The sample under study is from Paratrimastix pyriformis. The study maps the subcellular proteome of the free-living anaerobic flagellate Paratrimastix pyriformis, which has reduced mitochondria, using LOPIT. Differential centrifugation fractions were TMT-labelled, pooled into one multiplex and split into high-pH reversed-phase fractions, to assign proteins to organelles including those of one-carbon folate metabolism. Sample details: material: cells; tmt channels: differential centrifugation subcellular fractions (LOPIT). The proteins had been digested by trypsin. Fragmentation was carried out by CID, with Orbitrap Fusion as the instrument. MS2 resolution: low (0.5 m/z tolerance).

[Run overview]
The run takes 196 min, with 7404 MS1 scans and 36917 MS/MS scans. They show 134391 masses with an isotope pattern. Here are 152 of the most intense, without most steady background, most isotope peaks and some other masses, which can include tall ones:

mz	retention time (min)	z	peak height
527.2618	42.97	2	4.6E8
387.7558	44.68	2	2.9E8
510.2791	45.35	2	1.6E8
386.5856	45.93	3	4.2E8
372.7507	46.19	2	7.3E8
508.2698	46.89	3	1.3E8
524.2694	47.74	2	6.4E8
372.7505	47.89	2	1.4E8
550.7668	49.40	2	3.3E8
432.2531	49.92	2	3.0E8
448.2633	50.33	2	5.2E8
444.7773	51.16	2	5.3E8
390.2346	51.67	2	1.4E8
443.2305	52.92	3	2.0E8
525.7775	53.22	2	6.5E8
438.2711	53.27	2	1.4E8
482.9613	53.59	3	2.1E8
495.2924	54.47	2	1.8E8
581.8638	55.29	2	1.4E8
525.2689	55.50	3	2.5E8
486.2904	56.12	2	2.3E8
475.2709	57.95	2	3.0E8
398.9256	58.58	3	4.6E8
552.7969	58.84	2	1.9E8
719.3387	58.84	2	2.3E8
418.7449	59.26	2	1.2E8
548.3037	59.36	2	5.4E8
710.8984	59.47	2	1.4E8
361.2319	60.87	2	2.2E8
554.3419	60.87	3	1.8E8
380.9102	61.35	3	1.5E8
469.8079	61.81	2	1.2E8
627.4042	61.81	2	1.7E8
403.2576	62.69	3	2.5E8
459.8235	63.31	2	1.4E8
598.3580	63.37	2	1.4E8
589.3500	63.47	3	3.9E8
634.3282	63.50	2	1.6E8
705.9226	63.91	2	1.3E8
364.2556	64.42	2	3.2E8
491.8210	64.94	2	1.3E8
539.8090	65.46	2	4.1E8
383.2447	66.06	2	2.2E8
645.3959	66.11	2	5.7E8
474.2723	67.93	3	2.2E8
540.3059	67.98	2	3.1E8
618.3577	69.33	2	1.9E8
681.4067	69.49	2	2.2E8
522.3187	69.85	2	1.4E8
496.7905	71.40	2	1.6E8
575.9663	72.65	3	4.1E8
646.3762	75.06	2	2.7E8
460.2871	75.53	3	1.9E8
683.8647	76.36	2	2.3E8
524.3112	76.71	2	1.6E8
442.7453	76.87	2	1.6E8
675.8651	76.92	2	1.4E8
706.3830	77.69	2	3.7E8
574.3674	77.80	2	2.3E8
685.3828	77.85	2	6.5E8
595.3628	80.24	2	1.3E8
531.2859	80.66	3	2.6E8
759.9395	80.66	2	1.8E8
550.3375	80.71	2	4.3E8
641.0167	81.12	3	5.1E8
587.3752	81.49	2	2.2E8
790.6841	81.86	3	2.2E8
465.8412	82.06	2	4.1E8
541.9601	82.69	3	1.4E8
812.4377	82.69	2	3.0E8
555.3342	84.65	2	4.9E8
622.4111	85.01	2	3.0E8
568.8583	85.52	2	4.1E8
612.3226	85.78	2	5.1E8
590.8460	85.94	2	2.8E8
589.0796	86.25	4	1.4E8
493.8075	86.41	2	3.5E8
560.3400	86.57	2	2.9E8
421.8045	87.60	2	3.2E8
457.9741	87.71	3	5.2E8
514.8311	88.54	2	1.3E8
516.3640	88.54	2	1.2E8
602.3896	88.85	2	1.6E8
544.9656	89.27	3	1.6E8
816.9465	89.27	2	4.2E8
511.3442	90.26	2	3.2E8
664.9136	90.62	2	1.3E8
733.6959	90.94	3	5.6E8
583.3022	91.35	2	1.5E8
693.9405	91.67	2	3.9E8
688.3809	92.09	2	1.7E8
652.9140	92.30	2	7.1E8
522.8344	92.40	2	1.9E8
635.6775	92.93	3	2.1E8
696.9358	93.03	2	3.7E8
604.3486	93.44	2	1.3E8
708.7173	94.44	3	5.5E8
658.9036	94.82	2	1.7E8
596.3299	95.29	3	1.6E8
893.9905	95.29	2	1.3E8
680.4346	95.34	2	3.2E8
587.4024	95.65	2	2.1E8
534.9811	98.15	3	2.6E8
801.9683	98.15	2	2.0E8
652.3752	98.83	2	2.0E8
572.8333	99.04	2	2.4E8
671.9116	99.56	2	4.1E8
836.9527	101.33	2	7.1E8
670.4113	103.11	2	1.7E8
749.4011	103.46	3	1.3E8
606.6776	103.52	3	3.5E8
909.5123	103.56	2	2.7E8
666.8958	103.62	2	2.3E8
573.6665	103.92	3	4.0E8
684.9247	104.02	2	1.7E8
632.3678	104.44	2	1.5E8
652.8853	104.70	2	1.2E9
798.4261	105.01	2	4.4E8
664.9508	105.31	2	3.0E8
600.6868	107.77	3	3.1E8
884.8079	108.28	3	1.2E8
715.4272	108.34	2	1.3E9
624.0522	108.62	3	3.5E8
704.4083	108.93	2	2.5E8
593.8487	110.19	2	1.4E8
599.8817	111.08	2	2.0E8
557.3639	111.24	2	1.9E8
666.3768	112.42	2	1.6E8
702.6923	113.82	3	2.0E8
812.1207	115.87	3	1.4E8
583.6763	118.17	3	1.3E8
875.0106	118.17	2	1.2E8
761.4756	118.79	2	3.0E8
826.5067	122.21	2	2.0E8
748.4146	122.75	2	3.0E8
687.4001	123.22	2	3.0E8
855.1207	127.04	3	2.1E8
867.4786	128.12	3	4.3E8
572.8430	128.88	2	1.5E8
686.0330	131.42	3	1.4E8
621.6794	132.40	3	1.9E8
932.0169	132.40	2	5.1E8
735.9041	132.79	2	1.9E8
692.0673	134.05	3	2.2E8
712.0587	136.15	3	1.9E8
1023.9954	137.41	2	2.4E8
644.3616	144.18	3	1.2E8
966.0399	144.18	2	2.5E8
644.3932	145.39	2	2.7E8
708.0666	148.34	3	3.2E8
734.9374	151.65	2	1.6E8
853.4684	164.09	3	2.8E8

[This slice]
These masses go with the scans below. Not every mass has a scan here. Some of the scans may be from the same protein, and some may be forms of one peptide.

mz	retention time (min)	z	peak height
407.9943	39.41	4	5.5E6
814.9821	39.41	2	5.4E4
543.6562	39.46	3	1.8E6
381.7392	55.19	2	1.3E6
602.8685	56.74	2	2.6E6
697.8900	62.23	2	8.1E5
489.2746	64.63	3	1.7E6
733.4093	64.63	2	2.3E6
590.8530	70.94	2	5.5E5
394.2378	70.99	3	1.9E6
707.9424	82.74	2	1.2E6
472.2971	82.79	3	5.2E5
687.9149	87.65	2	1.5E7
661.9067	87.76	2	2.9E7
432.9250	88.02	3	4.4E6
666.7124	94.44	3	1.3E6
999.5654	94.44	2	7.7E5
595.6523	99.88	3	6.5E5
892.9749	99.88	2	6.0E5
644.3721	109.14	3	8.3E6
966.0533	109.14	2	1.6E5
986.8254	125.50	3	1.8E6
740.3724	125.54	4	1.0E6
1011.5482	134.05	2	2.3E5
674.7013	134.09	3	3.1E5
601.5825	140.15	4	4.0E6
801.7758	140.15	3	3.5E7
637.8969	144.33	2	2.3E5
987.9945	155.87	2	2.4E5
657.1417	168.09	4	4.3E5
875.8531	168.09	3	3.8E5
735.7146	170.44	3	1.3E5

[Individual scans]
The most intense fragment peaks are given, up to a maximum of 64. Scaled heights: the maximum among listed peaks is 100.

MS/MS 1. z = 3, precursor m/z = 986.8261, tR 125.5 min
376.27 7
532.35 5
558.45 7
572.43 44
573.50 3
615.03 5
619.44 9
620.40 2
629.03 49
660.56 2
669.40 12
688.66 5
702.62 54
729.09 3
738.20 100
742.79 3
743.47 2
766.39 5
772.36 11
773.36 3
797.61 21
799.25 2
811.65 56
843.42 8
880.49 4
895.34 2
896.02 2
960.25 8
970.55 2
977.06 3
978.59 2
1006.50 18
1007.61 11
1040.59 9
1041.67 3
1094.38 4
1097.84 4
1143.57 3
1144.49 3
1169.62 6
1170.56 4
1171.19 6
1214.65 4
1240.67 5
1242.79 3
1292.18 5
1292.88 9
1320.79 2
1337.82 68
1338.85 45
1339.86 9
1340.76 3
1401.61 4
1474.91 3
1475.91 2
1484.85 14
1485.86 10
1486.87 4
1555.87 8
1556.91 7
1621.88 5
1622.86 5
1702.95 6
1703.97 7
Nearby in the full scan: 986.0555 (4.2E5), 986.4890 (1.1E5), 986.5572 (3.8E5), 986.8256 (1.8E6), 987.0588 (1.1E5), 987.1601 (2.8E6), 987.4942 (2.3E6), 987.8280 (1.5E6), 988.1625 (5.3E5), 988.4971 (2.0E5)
Possible identities:
1) [TMT6plex]-AGGNQDAYHLFAFPAEC[Carbamidomethyl]NFSGVK[TMT6plex]	secure
Source protein: Molybdenum cofactor sulfurase (PAPYR_1951, A0ABQ8USH1)
Annotation: 376.27 (y1), 532.35 (y3), 619.44 (y4), 766.39 (y5), 880.49 (y6), 1040.59 (y7), 1169.62 (y8), 1240.67 (y9), 1337.82 (y10), 669.40 (y10^2+), 1484.85 (y11), 1555.87 (y12), 1702.95 (y13), 977.06 (y15^2+), 1094.38 (y17^2+), 772.36 (b6), 843.42 (b7), 1006.50 (b8), 1143.57 (b9), 572.43 (b9^2+), 629.03 (b10^2+), 702.62 (b11^2+), 1474.91 (b12), 738.20 (b12^2+), 1621.88 (b13), 811.65 (b13^2+), 960.25 (b16^2+), 1242.79 (b21^2+), 620.40 (y4 13C), 773.36 (b6 13C), 1007.61 (b8 13C), 1041.67 (y7 13C), 1144.49 (b9 13C), 1338.85 (y10 13C), 1475.91 (b12 13C), 1485.86 (y11 13C), 1556.91 (y12 13C), 1622.86 (b13 13C), 1703.97 (y13 13C)

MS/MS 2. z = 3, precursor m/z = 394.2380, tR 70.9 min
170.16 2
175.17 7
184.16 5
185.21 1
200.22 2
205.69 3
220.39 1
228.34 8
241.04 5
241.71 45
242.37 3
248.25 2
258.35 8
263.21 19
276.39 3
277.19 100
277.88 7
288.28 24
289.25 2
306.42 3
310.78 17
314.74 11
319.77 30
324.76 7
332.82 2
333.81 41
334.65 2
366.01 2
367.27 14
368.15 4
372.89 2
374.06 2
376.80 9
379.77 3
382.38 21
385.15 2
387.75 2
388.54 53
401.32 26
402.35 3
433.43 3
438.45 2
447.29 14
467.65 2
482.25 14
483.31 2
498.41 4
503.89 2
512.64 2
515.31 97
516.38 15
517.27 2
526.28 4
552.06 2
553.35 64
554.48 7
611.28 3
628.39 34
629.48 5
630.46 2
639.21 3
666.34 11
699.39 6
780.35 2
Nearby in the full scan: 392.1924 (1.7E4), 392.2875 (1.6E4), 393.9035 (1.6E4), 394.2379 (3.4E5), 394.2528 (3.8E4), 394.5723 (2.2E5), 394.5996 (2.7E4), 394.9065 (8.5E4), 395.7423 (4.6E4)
Possible identities:
1) [TMT6plex]-HDALNLLR	secure
Source protein: Molybdenum cofactor sulfurase (PAPYR_1951, A0ABQ8USH1)
Annotation: 175.17 (y1), 288.28 (y2), 401.32 (y3), 515.31 (y4), 258.35 (y4^2+), 628.39 (y5), 314.74 (y5^2+), 699.39 (y6), 367.27 (b1), 184.16 (b1^2+), 482.25 (b2), 241.71 (b2^2+), 553.35 (b3), 277.19 (b3^2+), 666.34 (b4), 333.81 (b4^2+), 780.35 (b5), 447.29 (b6^2+), 503.89 (b7^2+), 388.54 (precursor-18^3+), 368.15 (b1 13C), 402.35 (y3 13C), 483.31 (b2 13C), 516.38 (y4 13C), 554.48 (b3 13C), 629.48 (y5 13C)

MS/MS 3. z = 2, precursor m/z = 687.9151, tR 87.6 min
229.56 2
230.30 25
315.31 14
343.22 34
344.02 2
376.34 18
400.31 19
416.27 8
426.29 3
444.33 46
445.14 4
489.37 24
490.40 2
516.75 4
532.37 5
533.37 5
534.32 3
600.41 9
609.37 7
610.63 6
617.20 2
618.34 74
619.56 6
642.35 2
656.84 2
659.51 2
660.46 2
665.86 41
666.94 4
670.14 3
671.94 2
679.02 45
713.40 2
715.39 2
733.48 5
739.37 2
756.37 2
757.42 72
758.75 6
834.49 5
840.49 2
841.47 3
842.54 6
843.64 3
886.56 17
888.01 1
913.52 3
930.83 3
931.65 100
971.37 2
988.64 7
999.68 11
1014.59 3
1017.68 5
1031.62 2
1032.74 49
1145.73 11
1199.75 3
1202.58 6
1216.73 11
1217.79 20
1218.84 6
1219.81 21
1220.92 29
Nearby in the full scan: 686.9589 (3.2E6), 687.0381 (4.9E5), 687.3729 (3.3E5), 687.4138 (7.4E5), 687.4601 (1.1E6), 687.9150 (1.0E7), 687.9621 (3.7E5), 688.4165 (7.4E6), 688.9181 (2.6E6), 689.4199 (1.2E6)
Possible identities:
1) [TMT6plex]-LTPTDELK[TMT6plex]	secure
Source protein: WKF domain-containing protein (PAPYR_8947, A0ABQ8U9K5)
Annotation: 376.34 (y1), 489.37 (y2), 618.34 (y3), 733.48 (y4), 834.49 (y5), 931.65 (y6), 1032.74 (y7), 516.75 (y7^2+), 343.22 (b1), 444.33 (b2), 642.35 (b4), 757.42 (b5), 886.56 (b6), 999.68 (b7), 600.41 (y3-18), 913.52 (y6-18), 1014.59 (y7-18), 426.29 (b2-18), 739.37 (b5-18), 315.31 (a1), 416.27 (a2), 679.02 (precursor-18^2+), 445.14 (b2 13C), 490.40 (y2 13C)

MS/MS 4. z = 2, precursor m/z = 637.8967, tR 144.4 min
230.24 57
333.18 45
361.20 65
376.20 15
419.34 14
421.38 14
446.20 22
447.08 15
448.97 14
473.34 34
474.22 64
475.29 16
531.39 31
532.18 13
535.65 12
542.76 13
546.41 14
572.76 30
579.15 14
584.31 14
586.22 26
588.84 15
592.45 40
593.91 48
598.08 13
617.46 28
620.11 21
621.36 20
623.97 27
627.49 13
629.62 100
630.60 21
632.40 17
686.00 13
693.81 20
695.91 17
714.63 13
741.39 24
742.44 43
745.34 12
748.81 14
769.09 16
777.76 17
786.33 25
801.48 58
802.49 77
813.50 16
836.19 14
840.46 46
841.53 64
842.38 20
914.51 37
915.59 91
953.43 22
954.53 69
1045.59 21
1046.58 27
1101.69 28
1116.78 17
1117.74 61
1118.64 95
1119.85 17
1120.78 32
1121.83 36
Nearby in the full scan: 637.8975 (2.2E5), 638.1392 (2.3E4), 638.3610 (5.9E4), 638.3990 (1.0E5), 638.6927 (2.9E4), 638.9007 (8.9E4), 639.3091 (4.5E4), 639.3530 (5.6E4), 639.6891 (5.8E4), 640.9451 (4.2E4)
Possible identities:
1) [TMT6plex]-MLGPLVLFR	favoured
Source protein: Mannosyltransferase (PAPYR_2162, A0ABQ8UU14), if the peptide is right
Annotation: 801.48 (y7), 914.51 (y8), 361.20 (b1), 474.22 (b2), 531.39 (b3), 741.39 (b5), 840.46 (b6), 953.43 (b7), 333.18 (a1), 446.20 (a2), 475.29 (b2 13C)

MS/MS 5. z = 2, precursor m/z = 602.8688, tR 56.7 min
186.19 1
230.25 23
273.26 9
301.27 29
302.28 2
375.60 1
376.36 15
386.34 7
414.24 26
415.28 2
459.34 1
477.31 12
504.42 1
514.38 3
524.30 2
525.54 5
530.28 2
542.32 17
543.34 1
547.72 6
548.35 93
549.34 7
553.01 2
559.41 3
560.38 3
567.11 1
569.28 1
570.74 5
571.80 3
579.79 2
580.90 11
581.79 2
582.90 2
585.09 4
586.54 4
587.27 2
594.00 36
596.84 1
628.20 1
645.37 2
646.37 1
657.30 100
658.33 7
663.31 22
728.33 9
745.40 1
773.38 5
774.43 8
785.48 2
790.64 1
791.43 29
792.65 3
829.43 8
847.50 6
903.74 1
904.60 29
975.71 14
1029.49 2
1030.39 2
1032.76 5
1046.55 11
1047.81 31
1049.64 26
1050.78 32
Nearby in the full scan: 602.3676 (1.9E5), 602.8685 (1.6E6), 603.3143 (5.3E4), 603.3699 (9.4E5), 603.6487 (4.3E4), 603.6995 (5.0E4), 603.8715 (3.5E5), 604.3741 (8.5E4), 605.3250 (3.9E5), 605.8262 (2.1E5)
Possible identities:
1) [TMT6plex]-AIQDATK[TMT6plex]	secure
Source protein: WKF domain-containing protein (PAPYR_8947, A0ABQ8U9K5)
Annotation: 376.36 (y1), 477.31 (y2), 548.35 (y3), 663.31 (y4), 791.43 (y5), 904.60 (y6), 301.27 (b1), 414.24 (b2), 542.32 (b3), 657.30 (b4), 728.33 (b5), 829.43 (b6), 530.28 (y3-18), 645.37 (y4-18), 773.38 (y5-18), 774.43 (y5-17), 273.26 (a1), 386.34 (a2), 514.38 (a3), 594.00 (precursor-18^2+), 415.28 (b2 13C), 543.34 (b3 13C), 549.34 (y3 13C), 658.33 (b4 13C)

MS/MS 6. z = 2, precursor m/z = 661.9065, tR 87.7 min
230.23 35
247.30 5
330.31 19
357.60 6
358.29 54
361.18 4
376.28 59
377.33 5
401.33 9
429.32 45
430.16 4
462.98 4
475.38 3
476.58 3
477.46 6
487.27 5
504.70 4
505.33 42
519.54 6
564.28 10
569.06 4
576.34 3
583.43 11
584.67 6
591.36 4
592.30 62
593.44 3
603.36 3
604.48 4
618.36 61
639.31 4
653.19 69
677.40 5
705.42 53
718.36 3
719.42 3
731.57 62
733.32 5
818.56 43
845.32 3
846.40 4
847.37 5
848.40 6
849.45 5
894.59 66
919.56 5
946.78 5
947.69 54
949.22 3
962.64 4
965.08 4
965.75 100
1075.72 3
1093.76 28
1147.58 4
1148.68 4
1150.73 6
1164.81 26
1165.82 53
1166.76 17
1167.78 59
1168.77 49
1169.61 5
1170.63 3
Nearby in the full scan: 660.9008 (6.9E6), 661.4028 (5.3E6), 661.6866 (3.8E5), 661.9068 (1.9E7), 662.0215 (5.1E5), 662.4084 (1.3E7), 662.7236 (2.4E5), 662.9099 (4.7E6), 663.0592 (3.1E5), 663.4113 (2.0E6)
Possible identities:
1) [TMT6plex]-QAYLLEK[TMT6plex]	secure
Source protein: WKF domain-containing protein (PAPYR_8947, A0ABQ8U9K5)
Annotation: 376.28 (y1), 505.33 (y2), 618.36 (y3), 731.57 (y4), 894.59 (y5), 965.75 (y6), 358.29 (b1), 429.32 (b2), 592.30 (b3), 705.42 (b4), 818.56 (b5), 947.69 (b6), 487.27 (y2-18), 330.31 (a1), 401.33 (a2), 564.28 (a3), 919.56 (a6), 653.19 (precursor-18^2+), 377.33 (y1 13C), 430.16 (b2 13C), 593.44 (b3 13C)

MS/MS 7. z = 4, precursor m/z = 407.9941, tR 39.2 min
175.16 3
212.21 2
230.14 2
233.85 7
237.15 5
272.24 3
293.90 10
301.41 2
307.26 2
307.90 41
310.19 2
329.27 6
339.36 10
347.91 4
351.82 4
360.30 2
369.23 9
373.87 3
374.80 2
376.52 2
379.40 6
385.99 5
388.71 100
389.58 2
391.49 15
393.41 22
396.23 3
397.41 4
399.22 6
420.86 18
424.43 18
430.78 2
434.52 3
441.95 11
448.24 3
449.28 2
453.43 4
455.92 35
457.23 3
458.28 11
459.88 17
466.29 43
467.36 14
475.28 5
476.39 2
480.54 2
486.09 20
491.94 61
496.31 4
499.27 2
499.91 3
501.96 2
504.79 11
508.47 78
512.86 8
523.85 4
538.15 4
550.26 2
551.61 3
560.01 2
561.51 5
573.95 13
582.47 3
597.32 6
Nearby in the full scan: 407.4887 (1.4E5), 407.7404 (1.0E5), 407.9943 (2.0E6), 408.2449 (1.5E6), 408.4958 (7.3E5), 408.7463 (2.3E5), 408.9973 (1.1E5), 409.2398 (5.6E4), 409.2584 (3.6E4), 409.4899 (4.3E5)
Possible identities:
1) [TMT6plex]-VERPAGAPRPPPR	secure
Source protein: Single-stranded TG1-3 DNA-binding protein (PAPYR_3937, A0ABQ8UKZ5)
Annotation: 175.16 (y1), 272.24 (y2), 369.23 (y3), 466.29 (y4), 424.43 (y8^2+), 459.88 (y9^2+), 508.47 (y10^2+), 339.36 (y10^3+), 329.27 (b1), 458.28 (b2), 307.90 (b3^2+), 455.92 (b7^2+), 504.79 (b8^2+), 388.71 (b9^3+), 467.36 (y4 13C)

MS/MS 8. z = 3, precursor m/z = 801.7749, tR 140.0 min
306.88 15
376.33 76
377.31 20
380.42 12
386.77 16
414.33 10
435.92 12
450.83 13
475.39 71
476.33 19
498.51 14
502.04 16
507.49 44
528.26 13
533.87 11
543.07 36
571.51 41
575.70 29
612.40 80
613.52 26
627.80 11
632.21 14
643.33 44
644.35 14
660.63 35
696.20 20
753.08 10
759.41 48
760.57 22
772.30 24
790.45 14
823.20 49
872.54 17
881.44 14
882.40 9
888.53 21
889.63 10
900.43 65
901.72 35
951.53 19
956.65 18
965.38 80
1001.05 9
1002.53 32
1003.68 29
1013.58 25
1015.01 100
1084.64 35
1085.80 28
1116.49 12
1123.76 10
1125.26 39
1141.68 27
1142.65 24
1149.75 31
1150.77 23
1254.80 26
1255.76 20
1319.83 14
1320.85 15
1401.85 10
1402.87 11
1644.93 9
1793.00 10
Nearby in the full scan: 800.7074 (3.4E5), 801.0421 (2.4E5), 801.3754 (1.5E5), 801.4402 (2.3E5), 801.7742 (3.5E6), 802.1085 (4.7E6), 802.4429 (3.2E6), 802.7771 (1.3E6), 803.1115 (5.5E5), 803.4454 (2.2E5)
Possible identities:
1) [TMT6plex]-ALNDEQLAGLFNEFHVK[TMT6plex]	secure
Source protein: Single-stranded TG1-3 DNA-binding protein (PAPYR_3937, A0ABQ8UKZ5)
Annotation: 376.33 (y1), 475.39 (y2), 612.40 (y3), 306.88 (y3^2+), 759.41 (y4), 380.42 (y4^2+), 888.53 (y5), 1002.53 (y6), 1149.75 (y7), 575.70 (y7^2+), 632.21 (y8^2+), 1319.83 (y9), 660.63 (y9^2+), 696.20 (y10^2+), 881.44 (y13^2+), 414.33 (b2), 528.26 (b3), 643.33 (b4), 772.30 (b5), 900.43 (b6), 450.83 (b6^2+), 1013.58 (b7), 507.49 (b7^2+), 1084.64 (b8), 543.07 (b8^2+), 1141.68 (b9), 571.51 (b9^2+), 1254.80 (b10), 627.80 (b10^2+), 1401.85 (b11), 1644.93 (b13), 823.20 (b13^2+), 965.38 (b15^2+), 1015.01 (b16^2+), 533.87 (b8-18^2+), 502.04 (y6^2+ or y11^3+), 377.31 (y1 13C), 476.33 (y2 13C), 613.52 (y3 13C), 644.35 (b4 13C), 760.57 (y4 13C), 889.63 (y5 13C), 1085.80 (b8 13C), 1142.65 (b9 13C), 1150.77 (y7 13C), 1255.76 (b10 13C), 1402.87 (b11 13C)

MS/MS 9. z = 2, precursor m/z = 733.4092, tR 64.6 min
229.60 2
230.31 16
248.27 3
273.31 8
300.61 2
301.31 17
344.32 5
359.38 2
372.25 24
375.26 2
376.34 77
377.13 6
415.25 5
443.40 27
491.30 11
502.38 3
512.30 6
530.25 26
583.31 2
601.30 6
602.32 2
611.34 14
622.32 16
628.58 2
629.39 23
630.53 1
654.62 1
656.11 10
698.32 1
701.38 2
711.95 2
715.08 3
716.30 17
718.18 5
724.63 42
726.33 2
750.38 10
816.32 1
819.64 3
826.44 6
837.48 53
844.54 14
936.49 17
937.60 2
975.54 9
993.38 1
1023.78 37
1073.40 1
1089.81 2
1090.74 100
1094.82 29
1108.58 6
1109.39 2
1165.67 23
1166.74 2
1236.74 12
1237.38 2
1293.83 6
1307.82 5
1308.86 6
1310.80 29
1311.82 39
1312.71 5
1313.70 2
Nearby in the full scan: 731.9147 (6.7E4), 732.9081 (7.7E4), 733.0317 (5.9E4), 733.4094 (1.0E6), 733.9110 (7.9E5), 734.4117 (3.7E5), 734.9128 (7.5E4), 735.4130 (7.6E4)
Possible identities:
1) [TMT6plex]-AAASVSQMDK[TMT6plex]	secure
Source protein: Single-stranded TG1-3 DNA-binding protein (PAPYR_3937, A0ABQ8UKZ5)
Annotation: 376.34 (y1), 491.30 (y2), 622.32 (y3), 750.38 (y4), 837.48 (y5), 936.49 (y6), 1023.78 (y7), 1094.82 (y8), 1165.67 (y9), 301.31 (b1), 372.25 (b2), 443.40 (b3), 530.25 (b4), 629.39 (b5), 716.30 (b6), 844.54 (b7), 975.54 (b8), 1090.74 (b9), 819.64 (y5-18), 611.34 (b5-18), 826.44 (b7-18), 273.31 (a1), 344.32 (a2), 415.25 (a3), 502.38 (a4), 724.63 (precursor-18^2+), 630.53 (b5 13C), 937.60 (y6 13C), 1166.74 (y9 13C)

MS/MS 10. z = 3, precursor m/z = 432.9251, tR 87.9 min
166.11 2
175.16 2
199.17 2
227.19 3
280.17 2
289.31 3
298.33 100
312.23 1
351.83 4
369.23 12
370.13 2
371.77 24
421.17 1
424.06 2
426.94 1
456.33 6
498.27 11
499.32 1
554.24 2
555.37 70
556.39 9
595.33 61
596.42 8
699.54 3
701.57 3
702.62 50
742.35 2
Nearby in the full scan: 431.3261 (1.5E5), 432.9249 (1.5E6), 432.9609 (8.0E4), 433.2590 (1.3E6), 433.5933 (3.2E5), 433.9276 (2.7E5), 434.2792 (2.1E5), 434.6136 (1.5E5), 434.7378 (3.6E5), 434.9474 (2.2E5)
Possible identities:
1) [TMT6plex]-LLVFPEGHR	secure
Source protein: Phospholipid/glycerol acyltransferase domain-containing protein (PAPYR_51, A0ABQ8UUR6)
Annotation: 175.16 (y1), 312.23 (y2), 369.23 (y3), 498.27 (y4), 595.33 (y5), 298.33 (y5^2+), 742.35 (y6), 371.77 (y6^2+), 456.33 (b2), 555.37 (b3), 702.62 (b4), 351.83 (b4^2+), 289.31 (y5-18^2+), 370.13 (y3 13C), 499.32 (y4 13C), 556.39 (b3 13C), 596.42 (y5 13C)

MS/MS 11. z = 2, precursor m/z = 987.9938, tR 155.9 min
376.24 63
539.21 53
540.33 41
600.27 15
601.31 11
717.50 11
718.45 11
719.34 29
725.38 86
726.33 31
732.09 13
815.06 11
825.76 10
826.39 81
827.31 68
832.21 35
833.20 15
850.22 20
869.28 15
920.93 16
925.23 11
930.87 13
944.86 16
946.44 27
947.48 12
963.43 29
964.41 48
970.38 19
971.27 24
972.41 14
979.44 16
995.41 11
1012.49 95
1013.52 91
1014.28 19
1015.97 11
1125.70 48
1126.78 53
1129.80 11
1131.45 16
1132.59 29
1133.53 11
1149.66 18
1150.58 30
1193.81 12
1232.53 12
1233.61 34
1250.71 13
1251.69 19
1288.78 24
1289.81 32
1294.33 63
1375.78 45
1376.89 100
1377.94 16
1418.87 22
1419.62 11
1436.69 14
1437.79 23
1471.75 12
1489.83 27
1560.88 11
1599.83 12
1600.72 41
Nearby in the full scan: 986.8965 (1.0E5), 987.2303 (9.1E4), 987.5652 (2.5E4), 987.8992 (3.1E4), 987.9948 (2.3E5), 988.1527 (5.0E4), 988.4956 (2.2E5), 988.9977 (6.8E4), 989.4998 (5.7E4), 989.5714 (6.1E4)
Possible identities:
1) NDDAALSYLWTWYK[TMT6plex]	secure
Source protein: WKF domain-containing protein (PAPYR_8947, A0ABQ8U9K5)
Annotation: 376.24 (y1), 539.21 (y2), 725.38 (y3), 826.39 (y4), 1012.49 (y5), 1125.70 (y6), 1288.78 (y7), 1375.78 (y8), 930.87 (y13^2+), 600.27 (b6), 850.22 (b8), 963.43 (b9), 1436.69 (b12), 995.41 (y5-17), 1471.75 (y9-17), 946.44 (b9-17), 1131.45 (b10-18), 1232.53 (b11-18), 726.33 (y3 13C), 947.48 (b9-17 13C)

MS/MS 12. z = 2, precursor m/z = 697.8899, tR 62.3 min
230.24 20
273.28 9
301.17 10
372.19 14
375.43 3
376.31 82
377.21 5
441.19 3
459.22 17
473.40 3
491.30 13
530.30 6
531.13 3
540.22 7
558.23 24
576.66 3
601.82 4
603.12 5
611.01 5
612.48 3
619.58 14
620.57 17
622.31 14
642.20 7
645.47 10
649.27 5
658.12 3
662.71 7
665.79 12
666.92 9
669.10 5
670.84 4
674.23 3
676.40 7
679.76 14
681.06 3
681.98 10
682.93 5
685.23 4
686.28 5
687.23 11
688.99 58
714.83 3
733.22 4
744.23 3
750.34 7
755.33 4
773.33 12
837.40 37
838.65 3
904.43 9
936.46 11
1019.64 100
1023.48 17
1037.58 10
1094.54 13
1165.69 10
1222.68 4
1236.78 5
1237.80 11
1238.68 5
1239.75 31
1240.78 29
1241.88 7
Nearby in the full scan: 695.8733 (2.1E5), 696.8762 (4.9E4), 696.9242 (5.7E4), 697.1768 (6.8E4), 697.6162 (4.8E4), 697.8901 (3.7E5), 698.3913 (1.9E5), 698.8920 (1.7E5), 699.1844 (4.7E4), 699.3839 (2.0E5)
Against scan 9, the neutral mass is about 71.04 Da lighter. The peaks in common include scan 9's y1, y2, y3, y4, y5, y6, y7 and y8. Moved by the same mass: scan 9's b4 to 459.22 (b3 here), b5 to 558.23 (b4 here), b6 to 645.47 (b5 here), b7 to 773.33 (b6 here), b8 to 904.43 (b7 here).
Possible identities:
1) [TMT6plex]-AASVSQMDK[TMT6plex]	secure
Source protein: Single-stranded TG1-3 DNA-binding protein (PAPYR_3937, A0ABQ8UKZ5)
Annotation: 376.31 (y1), 491.30 (y2), 622.31 (y3), 750.34 (y4), 837.40 (y5), 936.46 (y6), 1023.48 (y7), 1094.54 (y8), 301.17 (b1), 372.19 (b2), 459.22 (b3), 558.23 (b4), 645.47 (b5), 773.33 (b6), 904.43 (b7), 1019.64 (b8), 441.19 (b3-18), 540.22 (b4-18), 755.33 (b6-18), 273.28 (a1), 530.30 (a4), 688.99 (precursor-18^2+), 377.21 (y1 13C)

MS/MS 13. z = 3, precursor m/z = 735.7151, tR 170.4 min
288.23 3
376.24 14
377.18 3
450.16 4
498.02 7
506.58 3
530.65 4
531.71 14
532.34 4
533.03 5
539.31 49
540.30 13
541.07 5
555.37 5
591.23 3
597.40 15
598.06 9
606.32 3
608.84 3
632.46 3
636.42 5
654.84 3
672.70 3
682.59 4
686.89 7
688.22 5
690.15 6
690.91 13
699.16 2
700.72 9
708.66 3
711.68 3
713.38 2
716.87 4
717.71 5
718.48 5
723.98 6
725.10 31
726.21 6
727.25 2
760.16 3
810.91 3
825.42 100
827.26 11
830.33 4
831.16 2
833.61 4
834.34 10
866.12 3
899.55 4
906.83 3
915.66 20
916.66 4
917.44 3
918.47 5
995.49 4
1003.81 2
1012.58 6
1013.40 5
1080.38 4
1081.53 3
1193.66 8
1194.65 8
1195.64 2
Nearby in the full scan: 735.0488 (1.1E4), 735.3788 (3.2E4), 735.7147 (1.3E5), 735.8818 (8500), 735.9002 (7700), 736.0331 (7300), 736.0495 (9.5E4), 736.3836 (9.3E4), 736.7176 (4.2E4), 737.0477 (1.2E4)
Compared with scan 11, this peptide measures about 230.15 Da heavier. The peaks in common include scan 11's y1, y2, y3 and y5. Moved by the same mass: scan 11's b6 to 830.33, b8 to 1080.38, b9 to 1193.66.
Possible identities:
1) [TMT6plex]-N[Deamidated]DDAALSYLWTWYK[TMT6plex]	probable
Source protein: WKF domain-containing protein (PAPYR_8947, A0ABQ8U9K5)
Annotation: 376.24 (y1), 539.31 (y2), 725.10 (y3), 1012.58 (y5), 830.33 (b6), 1080.38 (b8), 1193.66 (b9), 597.40 (b9^2+), 834.34 (b12^2+), 915.66 (b13^2+), 531.71 (b8-18^2+), 377.18 (y1 13C), 540.30 (y2 13C), 726.21 (y3 13C), 831.16 (b6 13C), 1013.40 (y5 13C), 1081.53 (b8 13C)

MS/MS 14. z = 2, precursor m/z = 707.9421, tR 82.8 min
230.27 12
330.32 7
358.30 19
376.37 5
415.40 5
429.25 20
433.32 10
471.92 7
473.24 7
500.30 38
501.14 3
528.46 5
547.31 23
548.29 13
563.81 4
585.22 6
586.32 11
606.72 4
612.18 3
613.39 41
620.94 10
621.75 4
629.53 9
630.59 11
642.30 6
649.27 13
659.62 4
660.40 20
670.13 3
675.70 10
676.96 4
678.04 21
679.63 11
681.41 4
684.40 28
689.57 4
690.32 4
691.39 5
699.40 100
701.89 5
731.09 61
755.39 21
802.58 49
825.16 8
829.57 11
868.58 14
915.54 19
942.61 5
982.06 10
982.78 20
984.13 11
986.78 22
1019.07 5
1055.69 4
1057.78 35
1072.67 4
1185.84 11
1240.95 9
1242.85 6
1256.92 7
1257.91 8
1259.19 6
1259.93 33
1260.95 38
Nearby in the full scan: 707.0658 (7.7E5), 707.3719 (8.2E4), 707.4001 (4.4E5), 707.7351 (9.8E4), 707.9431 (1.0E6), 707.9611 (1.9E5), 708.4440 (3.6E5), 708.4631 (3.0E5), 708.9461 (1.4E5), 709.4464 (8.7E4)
Possible identities:
1) [TMT6plex]-QAAIAALNGK[TMT6plex]	secure
Source protein: Single-stranded TG1-3 DNA-binding protein (PAPYR_3937, A0ABQ8UKZ5)
Annotation: 376.37 (y1), 433.32 (y2), 547.31 (y3), 660.40 (y4), 802.58 (y6), 915.54 (y7), 986.78 (y8), 1057.78 (y9), 429.25 (b2), 500.30 (b3), 613.39 (b4), 684.40 (b5), 755.39 (b6), 868.58 (b7), 330.32 (a1), 358.30 (b1 or y1-18), 699.40 (precursor-18^2+), 501.14 (b3 13C)

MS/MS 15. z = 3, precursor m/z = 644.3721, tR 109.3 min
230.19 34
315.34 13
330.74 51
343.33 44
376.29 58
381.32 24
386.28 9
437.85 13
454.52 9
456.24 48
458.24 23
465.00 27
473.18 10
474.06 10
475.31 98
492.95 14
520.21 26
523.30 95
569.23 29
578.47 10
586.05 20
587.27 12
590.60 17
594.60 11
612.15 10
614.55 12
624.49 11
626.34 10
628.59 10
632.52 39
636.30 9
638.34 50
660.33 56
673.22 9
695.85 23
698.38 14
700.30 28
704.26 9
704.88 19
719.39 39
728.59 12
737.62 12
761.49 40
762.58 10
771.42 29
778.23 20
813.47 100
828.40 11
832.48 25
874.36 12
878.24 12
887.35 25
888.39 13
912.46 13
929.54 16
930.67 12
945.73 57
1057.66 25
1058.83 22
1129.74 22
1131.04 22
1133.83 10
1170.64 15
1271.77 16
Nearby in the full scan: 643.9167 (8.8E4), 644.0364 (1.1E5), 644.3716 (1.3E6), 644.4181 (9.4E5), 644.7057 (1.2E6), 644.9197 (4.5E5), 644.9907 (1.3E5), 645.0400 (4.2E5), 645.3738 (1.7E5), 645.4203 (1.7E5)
Possible identities:
1) [TMT6plex]-IDEIAGTQLTHFK[TMT6plex]	secure
Source protein: Molybdenum cofactor sulfurase (PAPYR_1951, A0ABQ8USH1)
Annotation: 376.29 (y1), 523.30 (y2), 660.33 (y3), 330.74 (y3^2+), 761.49 (y4), 381.32 (y4^2+), 874.36 (y5), 437.85 (y5^2+), 737.62 (y11^2+), 343.33 (b1), 458.24 (b2), 700.30 (b4), 771.42 (b5), 828.40 (b6), 929.54 (b7), 1057.66 (b8), 1170.64 (b9), 586.05 (b9^2+), 1271.77 (b10), 636.30 (b10^2+), 704.88 (b11^2+), 492.95 (y6-18^2+), 569.23 (b3-18), 456.24 (b7-18^2+), 695.85 (b11-18^2+), 638.34 (precursor-18^3+), 762.58 (y4 13C), 930.67 (b7 13C), 1058.83 (b8 13C)

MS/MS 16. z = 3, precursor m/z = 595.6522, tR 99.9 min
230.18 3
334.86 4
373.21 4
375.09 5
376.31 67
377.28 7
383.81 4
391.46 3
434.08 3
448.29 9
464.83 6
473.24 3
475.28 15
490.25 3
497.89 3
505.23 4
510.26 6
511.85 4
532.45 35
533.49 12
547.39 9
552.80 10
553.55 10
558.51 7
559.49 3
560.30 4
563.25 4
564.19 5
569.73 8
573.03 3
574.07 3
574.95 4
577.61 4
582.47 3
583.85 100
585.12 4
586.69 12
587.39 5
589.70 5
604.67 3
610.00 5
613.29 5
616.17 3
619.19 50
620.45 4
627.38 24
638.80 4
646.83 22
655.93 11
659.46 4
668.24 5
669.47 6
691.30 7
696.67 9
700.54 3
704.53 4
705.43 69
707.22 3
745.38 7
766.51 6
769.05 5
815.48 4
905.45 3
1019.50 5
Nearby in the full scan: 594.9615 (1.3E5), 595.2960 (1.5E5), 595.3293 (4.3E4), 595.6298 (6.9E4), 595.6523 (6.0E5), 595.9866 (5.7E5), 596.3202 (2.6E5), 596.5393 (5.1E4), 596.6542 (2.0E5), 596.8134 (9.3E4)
Compared with scan 1, this peptide measures about 1173.52 Da lighter. The peaks in common include scan 1's y1, y3, y5 and y10^2+. Moved by the same mass, divided by the ion's charge: scan 1's b13 to 448.29 (b2 here), b21^2+ to 655.93 (b10^2+ here).
Possible identities:
1) [TMT6plex]-AFPAEC[Carbamidomethyl]NFSGVK[TMT6plex]	secure
Source protein: Molybdenum cofactor sulfurase (PAPYR_1951, A0ABQ8USH1)
Annotation: 376.31 (y1), 475.28 (y2), 532.45 (y3), 766.51 (y5), 669.47 (y10^2+), 448.29 (b2), 745.38 (b5), 905.45 (b6), 1019.50 (b7), 510.26 (b7^2+), 583.85 (b8^2+), 627.38 (b9^2+), 655.93 (b10^2+), 705.43 (b11^2+), 646.83 (b10-18^2+), 377.28 (y1 13C), 533.49 (y3 13C)

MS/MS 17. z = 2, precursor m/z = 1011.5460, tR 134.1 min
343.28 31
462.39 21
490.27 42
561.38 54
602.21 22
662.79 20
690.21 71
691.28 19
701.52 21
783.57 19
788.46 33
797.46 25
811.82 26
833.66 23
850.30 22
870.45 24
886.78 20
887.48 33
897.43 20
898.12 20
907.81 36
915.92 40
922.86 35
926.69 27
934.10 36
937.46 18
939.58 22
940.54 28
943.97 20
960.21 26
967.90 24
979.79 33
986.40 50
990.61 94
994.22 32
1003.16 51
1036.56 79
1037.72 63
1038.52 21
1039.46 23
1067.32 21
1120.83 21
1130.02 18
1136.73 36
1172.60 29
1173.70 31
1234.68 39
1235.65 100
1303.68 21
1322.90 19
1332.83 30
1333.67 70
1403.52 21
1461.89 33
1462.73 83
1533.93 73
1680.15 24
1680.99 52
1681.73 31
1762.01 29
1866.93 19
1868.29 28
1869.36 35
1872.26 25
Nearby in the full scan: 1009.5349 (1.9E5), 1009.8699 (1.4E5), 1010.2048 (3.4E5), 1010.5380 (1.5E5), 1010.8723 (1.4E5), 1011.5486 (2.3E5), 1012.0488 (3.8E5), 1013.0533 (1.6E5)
Possible identities:
1) [TMT6plex]-LFAEC[Carbamidomethyl]GEVVSVNIISR	secure
Source protein: Single-stranded TG1-3 DNA-binding protein (PAPYR_3937, A0ABQ8UKZ5)
Annotation: 602.21 (y5), 701.52 (y6), 788.46 (y7), 887.48 (y8), 986.40 (y9), 1172.60 (y11), 1332.83 (y12), 1461.89 (y13), 343.28 (b1), 490.27 (b2), 561.38 (b3), 690.21 (b4), 850.30 (b5), 1036.56 (b7), 1234.68 (b9), 870.45 (y8-17), 1303.68 (b10-18), 462.39 (a2), 691.28 (b4 13C), 1037.72 (b7 13C)

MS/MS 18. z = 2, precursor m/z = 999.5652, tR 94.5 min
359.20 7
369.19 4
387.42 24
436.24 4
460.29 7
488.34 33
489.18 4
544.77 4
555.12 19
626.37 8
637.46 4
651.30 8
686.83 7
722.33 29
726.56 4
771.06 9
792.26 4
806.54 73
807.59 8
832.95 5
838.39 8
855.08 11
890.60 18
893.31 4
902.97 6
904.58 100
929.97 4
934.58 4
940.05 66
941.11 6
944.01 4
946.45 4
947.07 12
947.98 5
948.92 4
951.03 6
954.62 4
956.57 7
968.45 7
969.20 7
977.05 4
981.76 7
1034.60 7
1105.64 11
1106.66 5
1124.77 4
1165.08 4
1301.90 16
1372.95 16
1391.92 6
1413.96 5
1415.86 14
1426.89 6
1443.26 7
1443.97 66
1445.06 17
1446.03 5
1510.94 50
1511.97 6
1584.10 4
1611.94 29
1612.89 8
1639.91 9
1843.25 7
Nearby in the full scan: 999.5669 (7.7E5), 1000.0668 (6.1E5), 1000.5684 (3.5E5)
Possible identities:
1) [TMT6plex]-EEPPRPVAPVAAPAPVAT	secure
Source protein: Single-stranded TG1-3 DNA-binding protein (PAPYR_3937, A0ABQ8UKZ5)
Annotation: 387.42 (y4), 555.12 (y6), 626.37 (y7), 1413.96 (y15), 1510.94 (y16), 1639.91 (y17), 359.20 (b1), 488.34 (b2), 838.39 (b5), 1034.60 (b7), 1105.64 (b8), 1301.90 (b10), 1372.95 (b11), 1443.97 (b12), 722.33 (b12^2+), 771.06 (b13^2+), 1611.94 (b14), 806.54 (b14^2+), 855.08 (b15^2+), 904.58 (b16^2+), 940.05 (b17^2+), 369.19 (y4-18), 946.45 (y11-18), 1426.89 (b12-17), 460.29 (a2), 1415.86 (a12), 489.18 (b2 13C), 1106.66 (b8 13C), 1445.06 (b12 13C), 1511.97 (y16 13C), 1612.89 (b14 13C)

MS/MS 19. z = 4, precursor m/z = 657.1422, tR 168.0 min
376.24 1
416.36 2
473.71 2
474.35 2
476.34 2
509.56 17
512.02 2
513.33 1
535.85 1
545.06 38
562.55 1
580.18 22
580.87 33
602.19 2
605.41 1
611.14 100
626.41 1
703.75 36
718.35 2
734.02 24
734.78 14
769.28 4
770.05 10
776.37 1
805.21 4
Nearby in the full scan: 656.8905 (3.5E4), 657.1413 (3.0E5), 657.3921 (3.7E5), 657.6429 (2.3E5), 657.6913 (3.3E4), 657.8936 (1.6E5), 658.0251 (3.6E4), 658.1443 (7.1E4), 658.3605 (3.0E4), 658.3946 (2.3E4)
Possible identities:
1) [TMT6plex]-YLVLLDAAAFVPTAPLDLHK[TMT6plex]	secure
Source protein: Molybdenum cofactor sulfurase (PAPYR_1951, A0ABQ8USH1)
Annotation: 476.34 (y6^2+), 611.14 (y9^2+), 734.02 (y11^2+), 805.21 (y13^2+), 605.41 (b3), 416.36 (b5^2+), 509.56 (b7^2+), 545.06 (b8^2+), 703.75 (b11^2+)

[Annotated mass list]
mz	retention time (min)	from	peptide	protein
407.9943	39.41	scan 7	[TMT6plex]-VERPAGAPRPPPR	Single-stranded TG1-3 DNA-binding protein (A0ABQ8UKZ5)
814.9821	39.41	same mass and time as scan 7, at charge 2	[TMT6plex]-VERPAGAPRPPPR	Single-stranded TG1-3 DNA-binding protein (A0ABQ8UKZ5)
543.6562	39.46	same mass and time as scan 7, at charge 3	[TMT6plex]-VERPAGAPRPPPR	Single-stranded TG1-3 DNA-binding protein (A0ABQ8UKZ5)
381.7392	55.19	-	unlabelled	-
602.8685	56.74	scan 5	[TMT6plex]-AIQDATK[TMT6plex]	WKF domain-containing protein (A0ABQ8U9K5)
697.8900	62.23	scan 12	[TMT6plex]-AASVSQMDK[TMT6plex]	Single-stranded TG1-3 DNA-binding protein (A0ABQ8UKZ5)
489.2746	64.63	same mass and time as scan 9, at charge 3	[TMT6plex]-AAASVSQMDK[TMT6plex]	Single-stranded TG1-3 DNA-binding protein (A0ABQ8UKZ5)
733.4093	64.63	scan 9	[TMT6plex]-AAASVSQMDK[TMT6plex]	Single-stranded TG1-3 DNA-binding protein (A0ABQ8UKZ5)
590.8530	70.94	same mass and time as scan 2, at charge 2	[TMT6plex]-HDALNLLR	Molybdenum cofactor sulfurase (A0ABQ8USH1)
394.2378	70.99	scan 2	[TMT6plex]-HDALNLLR	Molybdenum cofactor sulfurase (A0ABQ8USH1)
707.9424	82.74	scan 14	[TMT6plex]-QAAIAALNGK[TMT6plex]	Single-stranded TG1-3 DNA-binding protein (A0ABQ8UKZ5)
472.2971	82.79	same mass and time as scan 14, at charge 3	[TMT6plex]-QAAIAALNGK[TMT6plex]	Single-stranded TG1-3 DNA-binding protein (A0ABQ8UKZ5)
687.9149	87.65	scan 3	[TMT6plex]-LTPTDELK[TMT6plex]	WKF domain-containing protein (A0ABQ8U9K5)
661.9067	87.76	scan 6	[TMT6plex]-QAYLLEK[TMT6plex]	WKF domain-containing protein (A0ABQ8U9K5)
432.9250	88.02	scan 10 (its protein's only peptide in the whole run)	[TMT6plex]-LLVFPEGHR	Phospholipid/glycerol acyltransferase domain-containing protein (A0ABQ8UUR6) (rests on one peptide)
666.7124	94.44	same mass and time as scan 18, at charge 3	[TMT6plex]-EEPPRPVAPVAAPAPVAT	Single-stranded TG1-3 DNA-binding protein (A0ABQ8UKZ5)
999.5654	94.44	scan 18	[TMT6plex]-EEPPRPVAPVAAPAPVAT	Single-stranded TG1-3 DNA-binding protein (A0ABQ8UKZ5)
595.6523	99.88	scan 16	[TMT6plex]-AFPAEC[Carbamidomethyl]NFSGVK[TMT6plex]	Molybdenum cofactor sulfurase (A0ABQ8USH1)
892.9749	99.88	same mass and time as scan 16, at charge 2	[TMT6plex]-AFPAEC[Carbamidomethyl]NFSGVK[TMT6plex]	Molybdenum cofactor sulfurase (A0ABQ8USH1)
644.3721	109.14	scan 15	[TMT6plex]-IDEIAGTQLTHFK[TMT6plex]	Molybdenum cofactor sulfurase (A0ABQ8USH1)
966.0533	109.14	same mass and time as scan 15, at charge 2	[TMT6plex]-IDEIAGTQLTHFK[TMT6plex]	Molybdenum cofactor sulfurase (A0ABQ8USH1)
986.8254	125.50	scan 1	[TMT6plex]-AGGNQDAYHLFAFPAEC[Carbamidomethyl]NFSGVK[TMT6plex]	Molybdenum cofactor sulfurase (A0ABQ8USH1)
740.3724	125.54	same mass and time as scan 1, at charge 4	[TMT6plex]-AGGNQDAYHLFAFPAEC[Carbamidomethyl]NFSGVK[TMT6plex]	Molybdenum cofactor sulfurase (A0ABQ8USH1)
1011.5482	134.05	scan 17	[TMT6plex]-LFAEC[Carbamidomethyl]GEVVSVNIISR	Single-stranded TG1-3 DNA-binding protein (A0ABQ8UKZ5)
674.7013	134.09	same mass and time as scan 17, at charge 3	[TMT6plex]-LFAEC[Carbamidomethyl]GEVVSVNIISR	Single-stranded TG1-3 DNA-binding protein (A0ABQ8UKZ5)
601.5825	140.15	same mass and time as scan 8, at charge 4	[TMT6plex]-ALNDEQLAGLFNEFHVK[TMT6plex]	Single-stranded TG1-3 DNA-binding protein (A0ABQ8UKZ5)
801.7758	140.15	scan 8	[TMT6plex]-ALNDEQLAGLFNEFHVK[TMT6plex]	Single-stranded TG1-3 DNA-binding protein (A0ABQ8UKZ5)
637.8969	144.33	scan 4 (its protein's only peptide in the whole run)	[TMT6plex]-MLGPLVLFR (uncertain)	Mannosyltransferase (A0ABQ8UU14), if the peptide is right (rests on one peptide)
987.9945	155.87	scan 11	NDDAALSYLWTWYK[TMT6plex]	WKF domain-containing protein (A0ABQ8U9K5)
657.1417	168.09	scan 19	[TMT6plex]-YLVLLDAAAFVPTAPLDLHK[TMT6plex]	Molybdenum cofactor sulfurase (A0ABQ8USH1)
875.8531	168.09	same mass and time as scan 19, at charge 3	[TMT6plex]-YLVLLDAAAFVPTAPLDLHK[TMT6plex]	Molybdenum cofactor sulfurase (A0ABQ8USH1)
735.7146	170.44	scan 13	[TMT6plex]-N[Deamidated]DDAALSYLWTWYK[TMT6plex]	WKF domain-containing protein (A0ABQ8U9K5)

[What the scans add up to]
- Scans 1, 2, 15, 16 and 19: 5 peptides of Molybdenum cofactor sulfurase (PAPYR_1951, A0ABQ8USH1). These scans cover residues 82-94, 234-256, 330-349 and 376-383 of its 598 residues.
- Scans 3, 5, 6, 11 and 13: 4 peptides of WKF domain-containing protein (PAPYR_8947, A0ABQ8U9K5). These scans cover residues 19-32, 44-50, 80-86 and 137-144 of its 188 residues.
- Scans 7, 8, 9, 12, 14, 17 and 18: 7 peptides of Single-stranded TG1-3 DNA-binding protein (PAPYR_3937, A0ABQ8UKZ5). These scans cover residues 22-37, 55-64, 81-93, 175-191, 218-227 and 241-258 of its 274 residues.